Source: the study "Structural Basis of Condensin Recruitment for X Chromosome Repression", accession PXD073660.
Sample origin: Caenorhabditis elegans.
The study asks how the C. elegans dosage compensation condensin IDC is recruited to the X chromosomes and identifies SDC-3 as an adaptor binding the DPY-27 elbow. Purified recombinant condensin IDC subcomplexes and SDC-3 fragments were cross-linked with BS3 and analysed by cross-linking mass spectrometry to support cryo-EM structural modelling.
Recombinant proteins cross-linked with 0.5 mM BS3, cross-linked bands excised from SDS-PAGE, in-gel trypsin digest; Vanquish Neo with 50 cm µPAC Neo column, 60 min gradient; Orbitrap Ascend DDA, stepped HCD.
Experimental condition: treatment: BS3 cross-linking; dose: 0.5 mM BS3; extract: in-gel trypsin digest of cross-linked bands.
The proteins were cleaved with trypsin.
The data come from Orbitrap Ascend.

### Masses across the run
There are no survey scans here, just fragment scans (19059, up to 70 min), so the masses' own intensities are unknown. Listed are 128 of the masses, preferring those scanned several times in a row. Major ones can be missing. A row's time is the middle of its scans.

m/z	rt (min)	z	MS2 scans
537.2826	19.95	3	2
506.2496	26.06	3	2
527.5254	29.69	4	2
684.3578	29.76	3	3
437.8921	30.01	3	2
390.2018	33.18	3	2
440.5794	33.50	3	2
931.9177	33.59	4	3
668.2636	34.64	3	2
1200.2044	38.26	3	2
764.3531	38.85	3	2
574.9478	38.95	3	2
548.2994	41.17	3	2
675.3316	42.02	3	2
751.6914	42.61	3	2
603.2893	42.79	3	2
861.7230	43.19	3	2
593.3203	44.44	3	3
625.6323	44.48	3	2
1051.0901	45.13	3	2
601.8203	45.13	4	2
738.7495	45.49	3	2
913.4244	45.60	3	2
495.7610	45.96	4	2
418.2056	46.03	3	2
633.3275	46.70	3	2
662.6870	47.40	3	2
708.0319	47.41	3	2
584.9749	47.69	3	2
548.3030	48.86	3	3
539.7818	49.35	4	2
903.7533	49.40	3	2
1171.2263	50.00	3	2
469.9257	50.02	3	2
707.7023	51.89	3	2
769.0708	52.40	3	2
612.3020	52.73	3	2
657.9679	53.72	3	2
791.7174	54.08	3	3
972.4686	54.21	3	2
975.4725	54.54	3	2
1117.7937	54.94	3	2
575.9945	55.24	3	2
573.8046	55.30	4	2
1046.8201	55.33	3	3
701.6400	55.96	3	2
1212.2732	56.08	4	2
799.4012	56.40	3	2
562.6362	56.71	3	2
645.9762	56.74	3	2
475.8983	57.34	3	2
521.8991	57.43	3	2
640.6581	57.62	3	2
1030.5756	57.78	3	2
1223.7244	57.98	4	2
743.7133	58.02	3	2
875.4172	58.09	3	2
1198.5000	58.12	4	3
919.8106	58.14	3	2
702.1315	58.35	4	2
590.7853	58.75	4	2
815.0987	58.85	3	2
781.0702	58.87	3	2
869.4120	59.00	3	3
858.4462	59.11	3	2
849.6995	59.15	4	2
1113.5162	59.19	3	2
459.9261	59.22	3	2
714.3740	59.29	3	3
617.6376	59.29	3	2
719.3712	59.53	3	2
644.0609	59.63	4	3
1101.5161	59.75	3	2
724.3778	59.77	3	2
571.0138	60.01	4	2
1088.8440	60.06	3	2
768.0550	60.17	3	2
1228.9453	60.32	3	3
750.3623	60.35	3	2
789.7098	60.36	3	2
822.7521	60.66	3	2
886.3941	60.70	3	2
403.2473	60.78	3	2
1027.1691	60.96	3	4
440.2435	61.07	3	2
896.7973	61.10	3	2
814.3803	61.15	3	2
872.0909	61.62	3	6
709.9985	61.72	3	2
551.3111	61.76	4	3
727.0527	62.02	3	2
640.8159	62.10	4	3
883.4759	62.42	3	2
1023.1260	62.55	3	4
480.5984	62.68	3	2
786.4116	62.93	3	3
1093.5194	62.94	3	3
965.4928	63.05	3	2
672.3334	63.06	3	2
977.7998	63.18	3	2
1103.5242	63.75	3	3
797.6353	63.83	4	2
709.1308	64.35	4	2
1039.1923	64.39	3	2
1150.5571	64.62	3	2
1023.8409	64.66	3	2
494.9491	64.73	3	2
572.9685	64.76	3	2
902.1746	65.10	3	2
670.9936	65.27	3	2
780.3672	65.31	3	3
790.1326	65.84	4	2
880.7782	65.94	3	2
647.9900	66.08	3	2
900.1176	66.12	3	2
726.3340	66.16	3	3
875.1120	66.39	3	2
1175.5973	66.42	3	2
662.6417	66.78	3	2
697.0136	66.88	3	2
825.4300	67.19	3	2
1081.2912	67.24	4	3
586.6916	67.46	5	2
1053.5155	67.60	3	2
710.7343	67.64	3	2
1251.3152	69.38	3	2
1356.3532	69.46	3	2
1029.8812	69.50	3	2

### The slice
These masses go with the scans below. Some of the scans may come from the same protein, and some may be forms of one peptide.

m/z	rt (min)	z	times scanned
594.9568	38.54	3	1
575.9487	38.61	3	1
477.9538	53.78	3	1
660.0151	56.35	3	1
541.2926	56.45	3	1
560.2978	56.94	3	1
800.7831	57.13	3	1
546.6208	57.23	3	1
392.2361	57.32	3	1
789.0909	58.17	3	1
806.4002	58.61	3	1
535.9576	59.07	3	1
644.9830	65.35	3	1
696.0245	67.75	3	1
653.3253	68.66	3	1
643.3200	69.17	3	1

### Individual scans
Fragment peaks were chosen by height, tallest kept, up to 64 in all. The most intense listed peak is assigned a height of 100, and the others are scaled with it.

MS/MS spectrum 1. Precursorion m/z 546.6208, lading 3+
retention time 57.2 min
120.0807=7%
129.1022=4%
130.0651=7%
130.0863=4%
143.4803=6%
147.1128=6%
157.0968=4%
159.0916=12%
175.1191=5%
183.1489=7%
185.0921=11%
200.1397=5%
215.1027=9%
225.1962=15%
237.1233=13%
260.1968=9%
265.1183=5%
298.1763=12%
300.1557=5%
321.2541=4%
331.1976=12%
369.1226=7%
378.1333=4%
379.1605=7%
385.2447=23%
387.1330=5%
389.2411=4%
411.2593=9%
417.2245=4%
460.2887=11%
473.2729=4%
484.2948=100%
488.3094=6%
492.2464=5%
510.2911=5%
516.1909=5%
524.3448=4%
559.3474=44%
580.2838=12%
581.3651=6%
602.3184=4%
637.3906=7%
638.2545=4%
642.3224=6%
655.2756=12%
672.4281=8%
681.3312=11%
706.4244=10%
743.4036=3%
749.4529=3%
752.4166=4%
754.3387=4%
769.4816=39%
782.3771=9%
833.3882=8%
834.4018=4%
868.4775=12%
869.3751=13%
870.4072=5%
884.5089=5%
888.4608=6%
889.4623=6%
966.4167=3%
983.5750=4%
Identified fragments: 129.1022 is y(1)-H2O; 130.0863 is y(1)-NH3; 147.1128 is y(1); 237.1233 is a(2); 260.1968 is y(2); 265.1183 is b(2); 300.1557 is internal AVE; 378.1333 is internal M[Dioxidation]VD; 379.1605 is b(3); 385.2447 is y(7)++; 389.2411 is y(3); 488.3094 is y(4); 492.2464 is b(4); 510.2911 is internal PIAVE; 559.3474 is y(5); 638.2545 is b(5)-NH3; 655.2756 is b(5); 672.4281 is y(6); 754.3387 is b(6); 769.4816 is y(7); 869.3751 is b(7); 884.5089 is y(8); 966.4167 is b(8); 983.5750 is y(9)
Likeliest peptide: TYNIM[Dioxidation]VDPIAVEIK (fairly high)
From: Chromosome condensation protein dpy-27 (dpy-27, P48996)

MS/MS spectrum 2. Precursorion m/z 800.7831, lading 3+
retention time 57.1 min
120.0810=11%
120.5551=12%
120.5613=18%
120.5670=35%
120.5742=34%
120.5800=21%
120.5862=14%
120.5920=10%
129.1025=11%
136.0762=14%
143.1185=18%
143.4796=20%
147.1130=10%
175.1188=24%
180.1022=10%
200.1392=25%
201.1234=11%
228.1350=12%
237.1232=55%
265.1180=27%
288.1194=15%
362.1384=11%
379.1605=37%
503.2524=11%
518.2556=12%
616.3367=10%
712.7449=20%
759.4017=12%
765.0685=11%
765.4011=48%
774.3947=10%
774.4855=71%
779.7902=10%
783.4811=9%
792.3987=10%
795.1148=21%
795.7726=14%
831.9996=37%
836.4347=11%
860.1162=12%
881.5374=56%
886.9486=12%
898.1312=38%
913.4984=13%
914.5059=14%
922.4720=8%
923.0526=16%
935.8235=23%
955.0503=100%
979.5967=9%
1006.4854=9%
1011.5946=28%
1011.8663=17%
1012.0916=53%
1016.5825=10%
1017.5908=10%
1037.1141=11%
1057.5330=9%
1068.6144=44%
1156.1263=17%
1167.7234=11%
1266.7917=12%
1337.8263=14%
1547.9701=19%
Identified fragments: 129.1025 is y(1)-H2O; 136.0762 is imm Y; 147.1130 is y(1); 200.1392 is internal NI-CO; 228.1350 is internal NI; 237.1232 is a(2); 265.1180 is b(2); 362.1384 is b(3)-NH3; 379.1605 is b(3); 712.7449 is y(18)+++; 774.4855 is y(13)++; 795.1148 is parent-NH3+++; 831.9996 is y(14)++; 881.5374 is y(15)++; 923.0526 is y(16)-CH4SO++; 955.0503 is y(16)++; 979.5967 is y(17)-CH4SO++; 1011.5946 is y(17)++; 1012.0916 is y(17)++ isotope; 1068.6144 is y(18)++; 1167.7234 is y(9); 1266.7917 is y(10); 1337.8263 is y(11); 1547.9701 is y(13)
Likeliest peptide: TYNIM[Oxidation]VDPIAVEIK[Carbamidomethyl]NRPILK (low); TYNIM[Oxidation]VDPIAVE[Carbamidomethyl]IKNRPILK (very low)
From: Chromosome condensation protein dpy-27 (dpy-27, P48996), if the peptide is right

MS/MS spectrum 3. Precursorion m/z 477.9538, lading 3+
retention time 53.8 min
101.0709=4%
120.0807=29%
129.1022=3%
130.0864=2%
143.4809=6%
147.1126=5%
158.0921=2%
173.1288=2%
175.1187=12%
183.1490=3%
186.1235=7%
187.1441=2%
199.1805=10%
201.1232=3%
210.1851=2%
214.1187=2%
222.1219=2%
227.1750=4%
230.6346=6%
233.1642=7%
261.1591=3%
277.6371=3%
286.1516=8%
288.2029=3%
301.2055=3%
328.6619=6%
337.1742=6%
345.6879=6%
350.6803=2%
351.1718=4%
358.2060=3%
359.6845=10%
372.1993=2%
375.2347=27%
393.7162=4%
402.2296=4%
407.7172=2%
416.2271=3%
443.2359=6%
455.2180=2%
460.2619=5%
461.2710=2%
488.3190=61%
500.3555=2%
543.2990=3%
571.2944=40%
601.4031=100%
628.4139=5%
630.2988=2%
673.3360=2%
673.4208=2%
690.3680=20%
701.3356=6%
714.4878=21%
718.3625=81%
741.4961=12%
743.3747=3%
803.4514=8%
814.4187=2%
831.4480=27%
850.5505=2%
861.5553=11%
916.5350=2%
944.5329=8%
Identified fragments: 101.0709 is imm Q; 120.0807 is imm F; 158.0921 is y(1)-NH3; 173.1288 is internal IS-CO; 175.1187 is y(1); 199.1805 is internal II-CO; 201.1232 is internal IS; 222.1219 is b(4)++; 227.1750 is internal II; 233.1642 is internal FI-CO; 261.1591 is internal FI; 277.6371 is b(5)-NH3++; 286.1516 is b(5)++; 288.2029 is y(2); 301.2055 is y(5)++; 350.6803 is b(6)-H2O++; 351.1718 is b(6)-NH3++; 358.2060 is y(3)-NH3; 359.6845 is b(6)++; 372.1993 is b(3); 375.2347 is y(3); 407.7172 is b(7)-NH3++; 416.2271 is b(7)++; 443.2359 is b(4); 488.3190 is y(4); 543.2990 is a(5); 571.2944 is b(5); 601.4031 is y(5); 690.3680 is a(6); 701.3356 is b(6)-NH3; 714.4878 is y(6); 718.3625 is b(6); 803.4514 is a(7); 814.4187 is b(7)-NH3; 831.4480 is b(7); 861.5553 is y(7); 916.5350 is a(8); 944.5329 is b(8)
Likeliest peptide: TRNAQFIIISLR (high)
From: Chromosome condensation protein dpy-27 (dpy-27, P48996)

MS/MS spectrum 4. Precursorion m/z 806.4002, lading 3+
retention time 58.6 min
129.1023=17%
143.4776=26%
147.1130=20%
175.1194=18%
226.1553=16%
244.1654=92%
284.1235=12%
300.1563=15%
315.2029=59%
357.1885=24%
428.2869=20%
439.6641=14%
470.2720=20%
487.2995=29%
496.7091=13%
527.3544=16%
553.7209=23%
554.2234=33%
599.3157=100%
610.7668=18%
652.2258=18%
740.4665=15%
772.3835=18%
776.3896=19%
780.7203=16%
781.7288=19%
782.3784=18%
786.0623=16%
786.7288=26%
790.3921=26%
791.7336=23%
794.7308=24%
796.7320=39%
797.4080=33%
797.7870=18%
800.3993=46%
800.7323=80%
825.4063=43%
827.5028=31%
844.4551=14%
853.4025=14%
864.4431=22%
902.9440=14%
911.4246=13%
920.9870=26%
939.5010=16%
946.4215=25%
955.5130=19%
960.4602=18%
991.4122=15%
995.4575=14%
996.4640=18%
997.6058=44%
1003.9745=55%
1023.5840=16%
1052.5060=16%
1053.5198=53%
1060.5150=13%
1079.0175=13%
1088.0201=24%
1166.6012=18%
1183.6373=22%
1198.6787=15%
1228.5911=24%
Identified fragments: 129.1023 is y(1)-H2O; 147.1130 is y(1); 226.1553 is y(2)-H2O; 244.1654 is y(2); 315.2029 is y(3); 357.1885 is b(3); 428.2869 is y(4); 439.6641 is b(7)++; 470.2720 is b(4); 527.3544 is y(5); 553.7209 is b(9)++; 599.3157 is b(5); 740.4665 is y(7); 800.3993 is parent-H2O+++; 800.7323 is parent-NH3+++; 827.5028 is y(8); 991.4122 is b(8); 995.4575 is b(18)++; 997.6058 is y(10); 1198.6787 is y(12)
Likeliest peptide: RAEIEPEIDLSNGLSNVVIAPK and an iron(III) ion in place of three protons (+52.911 Da), position not fixed by the fragments (fairly high)
From: Chromosome condensation protein dpy-27 (dpy-27, P48996)

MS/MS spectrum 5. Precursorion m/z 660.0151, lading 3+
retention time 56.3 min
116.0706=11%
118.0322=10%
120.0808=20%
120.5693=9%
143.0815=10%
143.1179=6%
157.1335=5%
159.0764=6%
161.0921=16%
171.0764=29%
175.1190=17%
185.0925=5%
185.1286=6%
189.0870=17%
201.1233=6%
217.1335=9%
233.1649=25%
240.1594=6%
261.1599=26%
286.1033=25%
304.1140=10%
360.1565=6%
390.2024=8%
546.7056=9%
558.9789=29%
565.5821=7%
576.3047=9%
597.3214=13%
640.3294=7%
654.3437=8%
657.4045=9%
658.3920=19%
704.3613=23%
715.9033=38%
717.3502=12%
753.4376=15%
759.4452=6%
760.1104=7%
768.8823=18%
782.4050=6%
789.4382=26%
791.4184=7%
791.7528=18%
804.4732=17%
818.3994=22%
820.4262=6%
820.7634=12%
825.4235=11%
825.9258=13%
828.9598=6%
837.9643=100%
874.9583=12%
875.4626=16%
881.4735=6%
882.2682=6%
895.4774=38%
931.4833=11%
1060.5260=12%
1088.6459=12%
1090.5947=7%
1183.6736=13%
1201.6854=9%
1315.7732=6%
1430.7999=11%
Identified fragments: 120.0808 is imm F; 161.0921 is a(2); 171.0764 is b(2)-H2O; 189.0870 is b(2); 286.1033 is b(3)-H2O; 304.1140 is b(3); 558.9789 is y(15)+++; 597.3214 is y(16)+++; 654.3437 is parent-NH3+++; 658.3920 is y(12)++; 715.9033 is y(13)++; 789.4382 is y(14)++; 828.9598 is y(15)-H2O++; 837.9643 is y(15)++; 895.4774 is y(16)++; 1088.6459 is y(9); 1315.7732 is y(12); 1430.7999 is y(13)
Likeliest peptide: STDPFDGGIKFS[Formyl]VRPAKK (very low); STDPFDGGIK[Formyl]FSVRPAKK (very low); STDPFDGGIKFSVRPAKK[Formyl] (very low); STDPFDGGIKFSVRPAK[Formyl]K (very low)
From: Chromosome condensation protein dpy-27 (dpy-27, P48996), if the peptide is right

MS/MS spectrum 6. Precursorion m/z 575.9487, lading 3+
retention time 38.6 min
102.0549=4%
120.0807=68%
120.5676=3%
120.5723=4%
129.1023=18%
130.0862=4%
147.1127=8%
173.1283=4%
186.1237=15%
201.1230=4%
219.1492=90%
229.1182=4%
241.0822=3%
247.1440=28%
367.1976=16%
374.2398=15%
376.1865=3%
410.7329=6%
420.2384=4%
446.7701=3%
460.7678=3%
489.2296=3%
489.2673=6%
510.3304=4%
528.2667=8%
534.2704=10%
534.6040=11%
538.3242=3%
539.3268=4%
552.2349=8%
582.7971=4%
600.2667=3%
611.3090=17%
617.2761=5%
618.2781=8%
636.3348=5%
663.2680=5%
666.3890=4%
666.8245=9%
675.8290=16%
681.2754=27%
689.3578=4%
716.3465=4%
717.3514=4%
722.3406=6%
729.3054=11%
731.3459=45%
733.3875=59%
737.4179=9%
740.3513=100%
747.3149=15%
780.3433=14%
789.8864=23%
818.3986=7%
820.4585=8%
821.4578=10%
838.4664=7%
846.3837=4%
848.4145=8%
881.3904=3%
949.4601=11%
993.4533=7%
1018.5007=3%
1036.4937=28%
Identified fragments: 102.0549 is imm E; 120.0807 is imm F; 129.1023 is y(1)-H2O; 130.0862 is y(1)-NH3; 147.1127 is y(1); 186.1237 is internal GK; 201.1230 is internal VE-CO; 219.1492 is a(2); 229.1182 is internal VE; 247.1440 is b(2); 367.1976 is y(7)++; 374.2398 is y(4); 376.1865 is b(3); 489.2673 is y(5); 582.7971 is y(11)++; 611.3090 is y(12)++; 636.3348 is y(6); 666.8245 is y(13)-H2O++; 675.8290 is y(13)++; 731.3459 is y(14)-H2O++; 733.3875 is y(7); 740.3513 is y(14)++; 789.8864 is y(15)++; 848.4145 is y(8); 949.4601 is y(9); 993.4533 is b(9); 1036.4937 is y(10)
Likeliest peptide: FVEEGKSTDPFDGGIK (high)
From: Chromosome condensation protein dpy-27 (dpy-27, P48996)

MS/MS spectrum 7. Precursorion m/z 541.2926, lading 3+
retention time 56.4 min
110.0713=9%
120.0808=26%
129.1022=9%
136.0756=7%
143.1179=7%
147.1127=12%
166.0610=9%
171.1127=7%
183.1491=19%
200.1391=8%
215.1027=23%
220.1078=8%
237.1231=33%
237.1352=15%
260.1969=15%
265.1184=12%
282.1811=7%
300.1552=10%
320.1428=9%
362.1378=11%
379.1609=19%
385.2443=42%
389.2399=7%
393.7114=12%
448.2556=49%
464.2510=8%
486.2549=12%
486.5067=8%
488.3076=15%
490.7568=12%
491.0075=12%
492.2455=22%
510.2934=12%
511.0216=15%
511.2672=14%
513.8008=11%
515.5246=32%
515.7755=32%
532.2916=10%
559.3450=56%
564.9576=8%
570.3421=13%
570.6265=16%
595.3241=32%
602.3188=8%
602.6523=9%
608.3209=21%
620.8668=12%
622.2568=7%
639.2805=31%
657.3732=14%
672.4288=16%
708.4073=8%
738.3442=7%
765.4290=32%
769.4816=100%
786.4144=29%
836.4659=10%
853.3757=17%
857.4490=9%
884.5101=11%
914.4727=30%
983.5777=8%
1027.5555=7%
Relative to scan 1, the neutral mass is about 15.98 Da lighter. Shared peaks include that scan's y(3), y(4), y(5), y(6), y(7), y(7)++, y(8) and y(9). Moved by the same mass: that scan's b(5) to 639.2805, b(6) to 738.3442, b(7) to 853.3757.
Identified fragments: 129.1022 is y(1)-H2O; 136.0756 is imm Y; 143.1179 is internal AV-CO; 147.1127 is y(1); 171.1127 is internal AV; 215.1027 is internal VD; 237.1231 is a(2); 260.1969 is y(2); 265.1184 is b(2); 282.1811 is internal PIA; 300.1552 is internal AVE; 362.1378 is b(3)-NH3; 379.1609 is b(3); 385.2443 is y(7)++; 389.2399 is y(3); 464.2510 is a(4); 488.3076 is y(4); 492.2455 is b(4); 510.2934 is internal PIAVE; 559.3450 is y(5); 622.2568 is b(5)-NH3; 639.2805 is b(5); 672.4288 is y(6); 738.3442 is b(6); 769.4816 is y(7); 853.3757 is b(7); 884.5101 is y(8); 983.5777 is y(9)
Likeliest peptide: TYNIM[Oxidation]VDPIAVEIK (fairly high)
From: Chromosome condensation protein dpy-27 (dpy-27, P48996)

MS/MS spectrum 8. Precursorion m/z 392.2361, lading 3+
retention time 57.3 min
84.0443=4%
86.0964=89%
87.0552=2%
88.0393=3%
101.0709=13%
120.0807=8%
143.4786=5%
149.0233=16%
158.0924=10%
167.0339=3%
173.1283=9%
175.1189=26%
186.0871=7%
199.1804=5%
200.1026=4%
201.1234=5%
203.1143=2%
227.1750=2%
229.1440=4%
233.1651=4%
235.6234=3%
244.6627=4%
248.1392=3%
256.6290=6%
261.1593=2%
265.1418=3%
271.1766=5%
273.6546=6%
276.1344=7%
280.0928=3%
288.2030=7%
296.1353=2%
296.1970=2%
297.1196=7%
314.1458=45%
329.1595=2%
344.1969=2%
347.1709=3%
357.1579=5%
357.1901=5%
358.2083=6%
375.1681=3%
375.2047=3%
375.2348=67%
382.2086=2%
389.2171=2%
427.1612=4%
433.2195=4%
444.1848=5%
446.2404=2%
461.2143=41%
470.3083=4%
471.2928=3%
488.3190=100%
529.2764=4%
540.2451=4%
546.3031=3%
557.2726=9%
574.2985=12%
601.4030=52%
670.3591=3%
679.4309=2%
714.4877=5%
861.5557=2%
Compared with scan 3, the neutral mass is about 257.15 Da lighter. Shared peaks include scan 3's y(1), y(2), y(3), y(4), y(5), y(6) and y(7). Shifted by that mass: that scan's b(4) to 186.0871 (b(2) here), b(5) to 314.1458 (b(3) here), b(6) to 461.2143 (b(4) here), b(7) to 574.2985 (b(5) here).
Identified fragments: 84.0443 is imm Q-NH3; 86.0964 is imm L/I; 87.0552 is a(1); 101.0709 is imm Q; 120.0807 is imm F; 158.0924 is a(2); 173.1283 is internal IS-CO; 175.1189 is y(1); 186.0871 is b(2); 199.1804 is internal II-CO; 200.1026 is internal AQ; 201.1234 is internal IS; 227.1750 is internal II; 233.1651 is internal FI-CO; 244.6627 is y(4)++; 248.1392 is internal QF-CO; 261.1593 is internal FI; 271.1766 is y(2)-NH3; 276.1344 is internal QF; 288.2030 is y(2); 296.1353 is b(3)-H2O; 297.1196 is b(3)-NH3; 314.1458 is b(3); 347.1709 is internal AQF; 358.2083 is y(3)-NH3; 375.2348 is y(3); 389.2171 is internal QFI; 433.2195 is a(4); 444.1848 is b(4)-NH3; 461.2143 is b(4); 470.3083 is y(4)-H2O; 471.2928 is y(4)-NH3; 488.3190 is y(4); 546.3031 is a(5); 557.2726 is b(5)-NH3; 574.2985 is b(5); 601.4030 is y(5); 670.3591 is b(6)-NH3; 714.4877 is y(6); 861.5557 is y(7)
Likeliest peptide: NAQFIIISLR (high)
From: Chromosome condensation protein dpy-27 (dpy-27, P48996) (or a close relative)

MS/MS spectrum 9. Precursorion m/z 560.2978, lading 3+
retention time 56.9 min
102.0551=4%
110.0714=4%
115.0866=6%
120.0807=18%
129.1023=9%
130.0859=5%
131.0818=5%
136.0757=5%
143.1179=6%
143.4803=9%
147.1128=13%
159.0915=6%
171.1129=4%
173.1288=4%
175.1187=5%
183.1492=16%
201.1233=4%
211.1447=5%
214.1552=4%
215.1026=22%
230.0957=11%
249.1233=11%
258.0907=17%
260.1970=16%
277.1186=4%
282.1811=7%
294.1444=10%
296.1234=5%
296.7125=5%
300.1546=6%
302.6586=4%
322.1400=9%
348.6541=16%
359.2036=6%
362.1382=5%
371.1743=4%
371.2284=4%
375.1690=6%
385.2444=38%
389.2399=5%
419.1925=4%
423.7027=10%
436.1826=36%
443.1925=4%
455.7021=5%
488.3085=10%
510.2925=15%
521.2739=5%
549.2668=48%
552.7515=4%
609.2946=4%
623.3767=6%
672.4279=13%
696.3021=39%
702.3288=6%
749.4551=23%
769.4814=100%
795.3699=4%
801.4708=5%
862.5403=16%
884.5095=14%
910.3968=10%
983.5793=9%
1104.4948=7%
Against scan 7, this peptide measures about 57.02 Da heavier. The peaks in common include that scan's y(2), y(3), y(4), y(6), y(7), y(7)++, y(8) and y(9). Moved by the same mass: that scan's b(2) to 322.1400, b(3) to 436.1826, b(4) to 549.2668, b(5) to 696.3021, b(6) to 795.3699.
Identified fragments: 102.0551 is imm E; 129.1023 is y(1)-H2O; 130.0859 is y(1)-NH3; 131.0818 is a(1); 136.0757 is imm Y; 143.1179 is internal AV-CO; 147.1128 is y(1); 171.1129 is internal AV; 183.1492 is internal PI-CO; 211.1447 is internal PI; 215.1026 is internal VD; 260.1970 is y(2); 282.1811 is internal PIA; 294.1444 is a(2); 300.1546 is internal AVE; 322.1400 is b(2); 362.1382 is internal M[Oxidation]VD; 371.2284 is y(3)-H2O; 375.1690 is internal NIM[Oxidation]; 385.2444 is y(7)++; 389.2399 is y(3); 436.1826 is b(3); 488.3085 is y(4); 510.2925 is internal PIAVE; 521.2739 is a(4); 549.2668 is b(4); 623.3767 is internal PIAVEI; 672.4279 is y(6); 696.3021 is b(5); 769.4814 is y(7); 795.3699 is b(6); 884.5095 is y(8); 910.3968 is b(7); 983.5793 is y(9)
Likeliest peptide: [Carbamidomethyl]-TYNIM[Oxidation]VDPIAVEIK (medium)
From: Chromosome condensation protein dpy-27 (dpy-27, P48996), if the peptide is right

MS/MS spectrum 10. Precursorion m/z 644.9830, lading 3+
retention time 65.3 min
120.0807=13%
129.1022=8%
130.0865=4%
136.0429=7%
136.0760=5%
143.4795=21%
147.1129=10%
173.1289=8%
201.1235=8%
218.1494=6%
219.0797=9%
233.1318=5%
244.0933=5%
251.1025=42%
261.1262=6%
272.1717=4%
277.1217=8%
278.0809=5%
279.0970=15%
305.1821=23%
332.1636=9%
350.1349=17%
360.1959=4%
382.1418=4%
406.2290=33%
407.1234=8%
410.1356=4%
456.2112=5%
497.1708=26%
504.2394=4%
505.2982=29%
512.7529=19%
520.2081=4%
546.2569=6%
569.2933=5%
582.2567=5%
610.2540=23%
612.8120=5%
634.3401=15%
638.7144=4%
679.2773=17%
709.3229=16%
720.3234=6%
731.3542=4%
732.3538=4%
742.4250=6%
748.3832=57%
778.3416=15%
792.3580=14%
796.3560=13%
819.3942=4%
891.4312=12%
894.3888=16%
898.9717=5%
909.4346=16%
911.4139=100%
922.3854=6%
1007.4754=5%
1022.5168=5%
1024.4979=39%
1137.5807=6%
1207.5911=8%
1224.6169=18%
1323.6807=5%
Identified fragments: 129.1022 is y(1)-H2O; 130.0865 is y(1)-NH3; 136.0760 is imm Y; 147.1129 is y(1); 201.1235 is y(2)-NH3; 218.1494 is y(2); 219.0797 is internal AM[Oxidation]; 233.1318 is internal M[Oxidation]I-CO; 244.0933 is internal NE; 251.1025 is a(2); 261.1262 is internal M[Oxidation]I; 277.1217 is internal LM[Dioxidation]; 278.0809 is internal M[Dioxidation]N; 279.0970 is b(2); 305.1821 is y(3); 332.1636 is internal AM[Oxidation]I; 350.1349 is b(3); 360.1959 is internal M[Oxidation]IV; 382.1418 is internal YAM[Oxidation]; 406.2290 is y(4); 407.1234 is internal M[Dioxidation]NE; 456.2112 is y(8)++; 497.1708 is b(4); 504.2394 is y(9)-NH3++; 505.2982 is y(5); 512.7529 is y(9)++; 520.2081 is internal LM[Dioxidation]NE; 546.2569 is b(5)-CH4SO; 569.2933 is y(10)++; 582.2567 is a(5); 610.2540 is b(5); 612.8120 is y(11)++; 634.3401 is y(6); 709.3229 is b(6); 731.3542 is y(7)-NH3; 732.3538 is b(7)-CH4SO; 748.3832 is y(7); 778.3416 is b(7)-H2O; 796.3560 is b(7); 891.4312 is b(8)-H2O; 894.3888 is y(8)-NH3; 909.4346 is b(8); 911.4139 is y(8); 1007.4754 is y(9)-NH3; 1022.5168 is b(9); 1024.4979 is y(9); 1137.5807 is y(10); 1207.5911 is y(11)-NH3; 1224.6169 is y(11); 1323.6807 is y(12)
Likeliest peptide: DYAM[Oxidation]IVSLLM[Dioxidation]NEVTSAK (fairly high)
From: Chromosome condensation protein dpy-27 (dpy-27, P48996)

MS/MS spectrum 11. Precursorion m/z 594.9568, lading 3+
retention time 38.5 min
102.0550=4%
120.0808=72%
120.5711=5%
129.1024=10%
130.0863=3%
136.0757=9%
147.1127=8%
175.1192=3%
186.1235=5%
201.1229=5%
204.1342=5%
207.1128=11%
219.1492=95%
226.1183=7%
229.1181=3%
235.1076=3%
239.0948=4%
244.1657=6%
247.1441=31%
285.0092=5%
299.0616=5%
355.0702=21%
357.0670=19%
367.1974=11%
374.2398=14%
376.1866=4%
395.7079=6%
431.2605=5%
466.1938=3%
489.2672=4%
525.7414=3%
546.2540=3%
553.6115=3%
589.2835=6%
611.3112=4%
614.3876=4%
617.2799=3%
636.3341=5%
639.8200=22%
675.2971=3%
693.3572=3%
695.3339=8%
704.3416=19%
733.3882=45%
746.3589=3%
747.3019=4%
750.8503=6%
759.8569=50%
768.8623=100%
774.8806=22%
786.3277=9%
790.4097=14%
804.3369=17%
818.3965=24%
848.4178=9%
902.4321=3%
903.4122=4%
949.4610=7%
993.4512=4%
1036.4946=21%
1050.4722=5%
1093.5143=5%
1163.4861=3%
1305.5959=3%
Compared with scan 6, this peptide measures about 57.02 Da heavier. The peaks in common include scan 6's y(4), y(5), y(6), y(7), y(7)++, y(8), y(9) and y(10). Moved by the same mass, divided by the ion's charge: that scan's b(9) to 1050.4722, y(11)++ to 611.3112, y(12)++ to 639.8200, y(13)++ to 704.3416, y(14)++ to 768.8623.
Identified fragments: 102.0550 is imm E; 120.0808 is imm F; 129.1024 is y(1)-H2O; 130.0863 is y(1)-NH3; 147.1127 is y(1); 201.1229 is internal VE-CO; 219.1492 is a(2); 229.1181 is internal VE; 247.1441 is b(2); 367.1974 is y(7)++; 374.2398 is y(4); 376.1866 is b(3); 489.2672 is y(5); 525.7414 is b(9)++; 589.2835 is parent-NH3+++; 611.3112 is y(11)++; 636.3341 is y(6); 639.8200 is y(12)++; 695.3339 is y(13)-H2O++; 704.3416 is y(13)++; 733.3882 is y(7); 759.8569 is y(14)-H2O++; 768.8623 is y(14)++; 818.3965 is y(15)++; 848.4178 is y(8); 949.4610 is y(9); 1036.4946 is y(10); 1050.4722 is b(9)
Likeliest peptide: FVEEGK[Carbamidomethyl]STDPFDGGIK (medium)
From: Chromosome condensation protein dpy-27 (dpy-27, P48996), if the peptide is right

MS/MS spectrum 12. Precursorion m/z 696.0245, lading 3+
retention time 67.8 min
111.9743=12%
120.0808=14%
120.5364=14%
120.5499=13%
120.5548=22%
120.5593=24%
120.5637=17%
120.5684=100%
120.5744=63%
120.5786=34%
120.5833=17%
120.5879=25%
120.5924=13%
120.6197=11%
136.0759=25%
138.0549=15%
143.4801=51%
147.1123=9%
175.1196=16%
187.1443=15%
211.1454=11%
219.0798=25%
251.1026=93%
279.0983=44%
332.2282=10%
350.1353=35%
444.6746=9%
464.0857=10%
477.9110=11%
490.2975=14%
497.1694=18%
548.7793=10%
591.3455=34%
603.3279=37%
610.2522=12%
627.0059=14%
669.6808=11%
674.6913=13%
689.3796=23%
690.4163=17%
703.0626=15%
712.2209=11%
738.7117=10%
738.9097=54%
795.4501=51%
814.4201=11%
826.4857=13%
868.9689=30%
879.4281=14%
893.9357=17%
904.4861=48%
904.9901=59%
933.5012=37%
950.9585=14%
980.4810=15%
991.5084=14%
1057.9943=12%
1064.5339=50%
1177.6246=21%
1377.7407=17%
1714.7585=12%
Against scan 10, the neutral mass is about 153.12 Da heavier. The peaks in common include that scan's b(2), b(3), b(4), b(5) and y(1). Shifted by that mass, divided by the ion's charge: scan 10's y(8) to 1064.5339 (y(9) here), y(9) to 1177.6246 (y(10) here), y(11) to 1377.7407 (y(12) here), y(11)++ to 689.3796 (y(12)++ here).
Identified fragments: 136.0759 is imm Y; 147.1123 is y(1); 219.0798 is internal AM[Oxidation]; 251.1026 is a(2); 279.0983 is b(2); 332.2282 is y(2); 350.1353 is b(3); 490.2975 is y(4); 497.1694 is b(4); 591.3455 is y(5); 603.3279 is y(16)+++; 610.2522 is b(5); 674.6913 is parent-CH4SO+++; 689.3796 is y(12)++; 690.4163 is y(6); 738.9097 is y(13)++; 795.4501 is y(14)++; 868.9689 is y(15)++; 904.4861 is y(16)++; 904.9901 is y(16)++ isotope; 933.5012 is y(8); 1064.5339 is y(9); 1177.6246 is y(10); 1377.7407 is y(12)
Likeliest peptide: DYAM[Oxidation]IVSLLMNEVTSAK[Carbamidomethyl]K (fairly high)
From: Chromosome condensation protein dpy-27 (dpy-27, P48996)

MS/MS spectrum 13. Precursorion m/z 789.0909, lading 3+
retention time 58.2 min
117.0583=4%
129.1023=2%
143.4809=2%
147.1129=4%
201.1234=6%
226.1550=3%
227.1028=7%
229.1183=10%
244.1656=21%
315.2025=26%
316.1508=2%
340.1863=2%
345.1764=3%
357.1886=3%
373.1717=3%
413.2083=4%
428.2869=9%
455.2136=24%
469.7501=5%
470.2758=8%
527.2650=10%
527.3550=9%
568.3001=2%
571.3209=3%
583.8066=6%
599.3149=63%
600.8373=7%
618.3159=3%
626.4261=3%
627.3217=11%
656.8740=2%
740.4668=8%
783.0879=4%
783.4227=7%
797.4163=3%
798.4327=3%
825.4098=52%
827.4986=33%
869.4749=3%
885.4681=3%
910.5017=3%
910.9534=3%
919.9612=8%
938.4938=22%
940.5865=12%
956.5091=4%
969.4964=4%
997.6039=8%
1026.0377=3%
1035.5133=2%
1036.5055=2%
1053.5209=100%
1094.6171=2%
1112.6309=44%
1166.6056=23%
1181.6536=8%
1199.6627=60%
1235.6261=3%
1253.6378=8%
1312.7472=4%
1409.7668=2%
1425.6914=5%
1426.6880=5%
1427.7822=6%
Against scan 4, the neutral mass is about 51.93 Da lighter. The peaks in common include that scan's y(1), y(2), y(3), y(4), y(5), y(7), y(8) and y(10). Shifted by that mass, divided by the ion's charge: that scan's b(18)++ to 969.4964.
Identified fragments: 129.1023 is y(1)-H2O; 147.1129 is y(1); 201.1234 is internal LS; 226.1550 is y(2)-H2O; 227.1028 is internal EP; 229.1183 is internal ID; 244.1656 is y(2); 315.2025 is y(3); 316.1508 is internal DLS; 340.1863 is internal IEP; 357.1886 is b(3); 373.1717 is internal LSN[Deamidated]G; 413.2083 is b(7)++; 428.2869 is y(4); 455.2136 is internal PEID; 469.7501 is b(8)++; 470.2758 is b(4); 527.2650 is b(9)++; 527.3550 is y(5); 568.3001 is internal PEIDL; 571.3209 is a(5); 583.8066 is b(10)++; 599.3149 is b(5); 618.3159 is b(11)-H2O++; 626.4261 is y(6); 627.3217 is b(11)++; 656.8740 is y(13)++; 740.4668 is y(7); 783.0879 is parent-H2O+++; 783.4227 is parent-NH3+++; 797.4163 is a(7); 825.4098 is b(7); 827.4986 is y(8); 910.5017 is a(8); 910.9534 is b(17)-H2O++; 919.9612 is b(17)++; 938.4938 is b(8); 940.5865 is y(9); 969.4964 is b(18)++; 997.6039 is y(10); 1026.0377 is b(19)++; 1035.5133 is b(9)-H2O; 1053.5209 is b(9); 1094.6171 is y(11)-H2O; 1112.6309 is y(11); 1166.6056 is b(10); 1181.6536 is y(12)-H2O; 1199.6627 is y(12); 1235.6261 is b(11)-H2O; 1253.6378 is b(11); 1312.7472 is y(13); 1409.7668 is y(14)-H2O; 1425.6914 is b(13); 1426.6880 is b(13) isotope; 1427.7822 is y(14)
Likeliest peptide: RAEIEPEIDLSN[Deamidated]GLSNVVIAPK (high)
From: Chromosome condensation protein dpy-27 (dpy-27, P48996)

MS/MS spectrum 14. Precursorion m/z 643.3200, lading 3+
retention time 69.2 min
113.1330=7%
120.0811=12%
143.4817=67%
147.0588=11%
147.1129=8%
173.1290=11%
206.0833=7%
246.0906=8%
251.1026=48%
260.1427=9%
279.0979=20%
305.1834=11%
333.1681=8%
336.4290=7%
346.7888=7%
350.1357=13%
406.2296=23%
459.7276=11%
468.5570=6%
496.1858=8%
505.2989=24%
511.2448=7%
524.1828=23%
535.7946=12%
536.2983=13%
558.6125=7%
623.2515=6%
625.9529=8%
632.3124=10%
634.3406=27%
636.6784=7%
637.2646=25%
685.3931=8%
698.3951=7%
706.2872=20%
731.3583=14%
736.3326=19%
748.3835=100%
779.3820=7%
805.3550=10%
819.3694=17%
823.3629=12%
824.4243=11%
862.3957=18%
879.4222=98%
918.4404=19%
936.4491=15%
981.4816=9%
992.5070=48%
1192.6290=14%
Identified fragments: nothing assigned
Likeliest peptide: unidentified

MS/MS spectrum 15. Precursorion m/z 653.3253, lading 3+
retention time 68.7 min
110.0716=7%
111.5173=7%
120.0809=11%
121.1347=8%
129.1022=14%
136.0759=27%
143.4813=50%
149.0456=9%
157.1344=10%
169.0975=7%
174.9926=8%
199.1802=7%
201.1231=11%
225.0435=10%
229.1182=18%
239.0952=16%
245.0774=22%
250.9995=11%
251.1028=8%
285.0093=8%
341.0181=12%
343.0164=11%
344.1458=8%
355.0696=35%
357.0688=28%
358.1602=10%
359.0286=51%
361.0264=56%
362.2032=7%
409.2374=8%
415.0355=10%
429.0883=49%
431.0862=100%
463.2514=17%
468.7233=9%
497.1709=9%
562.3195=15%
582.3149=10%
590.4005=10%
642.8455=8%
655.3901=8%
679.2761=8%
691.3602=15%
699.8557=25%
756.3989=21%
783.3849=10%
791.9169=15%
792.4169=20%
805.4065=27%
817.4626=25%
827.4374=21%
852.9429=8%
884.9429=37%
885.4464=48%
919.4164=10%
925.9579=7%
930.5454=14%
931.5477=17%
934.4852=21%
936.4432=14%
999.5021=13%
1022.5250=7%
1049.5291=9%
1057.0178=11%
Identified fragments: nothing assigned
Likeliest peptide: unknown

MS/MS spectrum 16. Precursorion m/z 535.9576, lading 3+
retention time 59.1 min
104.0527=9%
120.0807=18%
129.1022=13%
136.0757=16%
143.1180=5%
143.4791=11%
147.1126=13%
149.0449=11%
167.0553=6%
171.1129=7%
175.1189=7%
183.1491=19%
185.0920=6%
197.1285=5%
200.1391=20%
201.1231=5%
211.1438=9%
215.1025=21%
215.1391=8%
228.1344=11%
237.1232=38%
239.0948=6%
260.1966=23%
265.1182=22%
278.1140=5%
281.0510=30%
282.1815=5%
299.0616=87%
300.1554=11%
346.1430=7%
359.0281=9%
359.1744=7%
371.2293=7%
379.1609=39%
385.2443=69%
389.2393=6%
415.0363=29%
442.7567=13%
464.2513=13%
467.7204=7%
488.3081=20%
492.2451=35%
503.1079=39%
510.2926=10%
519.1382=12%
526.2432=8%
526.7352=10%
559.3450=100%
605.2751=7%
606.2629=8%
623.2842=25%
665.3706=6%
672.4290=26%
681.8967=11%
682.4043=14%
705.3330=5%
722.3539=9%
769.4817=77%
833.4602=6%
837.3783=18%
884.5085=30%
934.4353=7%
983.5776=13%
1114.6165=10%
Relative to scan 7, this peptide measures about 16.01 Da lighter. Recurring here: that scan's y(3), y(4), y(5), y(6), y(7), y(7)++, y(8) and y(9). Shifted by that mass: that scan's b(5) to 623.2842, b(6) to 722.3539, b(7) to 837.3783.
Identified fragments: 104.0527 is imm M; 129.1022 is y(1)-H2O; 136.0757 is imm Y; 143.1180 is internal AV-CO; 147.1126 is y(1); 171.1129 is internal AV; 183.1491 is internal PI-CO; 200.1391 is internal NI-CO; 211.1438 is internal PI; 215.1025 is internal VD; 228.1344 is internal NI; 237.1232 is a(2); 260.1966 is y(2); 265.1182 is b(2); 278.1140 is internal YN; 282.1815 is internal PIA; 300.1554 is internal AVE; 346.1430 is internal MVD; 359.1744 is internal NIM; 371.2293 is y(3)-H2O; 379.1609 is b(3); 385.2443 is y(7)++; 389.2393 is y(3); 442.7567 is y(8)++; 464.2513 is a(4); 488.3081 is y(4); 492.2451 is b(4); 510.2926 is internal PIAVE; 559.3450 is y(5); 605.2751 is b(5)-H2O; 606.2629 is b(5)-NH3; 623.2842 is b(5); 672.4290 is y(6); 705.3330 is b(6)-NH3; 722.3539 is b(6); 769.4817 is y(7); 837.3783 is b(7); 884.5085 is y(8); 934.4353 is b(8); 983.5776 is y(9); 1114.6165 is y(10)
Likeliest peptide: TYNIMVDPIAVEIK (high)
From: Chromosome condensation protein dpy-27 (dpy-27, P48996)

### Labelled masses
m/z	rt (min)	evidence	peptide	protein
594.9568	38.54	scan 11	FVEEGK[Carbamidomethyl]STDPFDGGIK (uncertain)	dpy-27, if the peptide is right
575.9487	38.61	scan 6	FVEEGKSTDPFDGGIK	dpy-27
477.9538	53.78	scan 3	TRNAQFIIISLR	dpy-27
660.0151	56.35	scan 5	STDPFDGGIKFS[Formyl]VRPAKK (only a guess)	dpy-27, if the peptide is right
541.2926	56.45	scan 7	TYNIM[Oxidation]VDPIAVEIK	dpy-27
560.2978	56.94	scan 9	[Carbamidomethyl]-TYNIM[Oxidation]VDPIAVEIK (uncertain)	dpy-27, if the peptide is right
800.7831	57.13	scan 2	TYNIM[Oxidation]VDPIAVEIK[Carbamidomethyl]NRPILK (only a guess)	dpy-27, if the peptide is right
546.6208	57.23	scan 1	TYNIM[Dioxidation]VDPIAVEIK	dpy-27
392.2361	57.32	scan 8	NAQFIIISLR	dpy-27 (or a close relative)
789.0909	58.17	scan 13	RAEIEPEIDLSN[Deamidated]GLSNVVIAPK	dpy-27
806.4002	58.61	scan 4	RAEIEPEIDLSNGLSNVVIAPK + an iron(III) ion in place of three protons (+52.911 Da) (site open)	dpy-27
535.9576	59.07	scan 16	TYNIMVDPIAVEIK	dpy-27
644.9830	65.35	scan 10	DYAM[Oxidation]IVSLLM[Dioxidation]NEVTSAK	dpy-27
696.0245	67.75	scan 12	DYAM[Oxidation]IVSLLMNEVTSAK[Carbamidomethyl]K	dpy-27
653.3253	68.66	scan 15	no label	-
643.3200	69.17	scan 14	no label	-

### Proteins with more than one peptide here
- Scans 1, 3, 4, 6, 7, 8, 10, 12, 13 and 16: 7 peptides of Chromosome condensation protein dpy-27 (dpy-27, P48996). These scans cover residues 1146-1163, 1214-1229, 1297-1308, 1328-1341 and 1361-1382 of its 1469 residues. 1 of the peptides could also come from a close relative. Scans 2, 5, 9 and 11 may belong here too.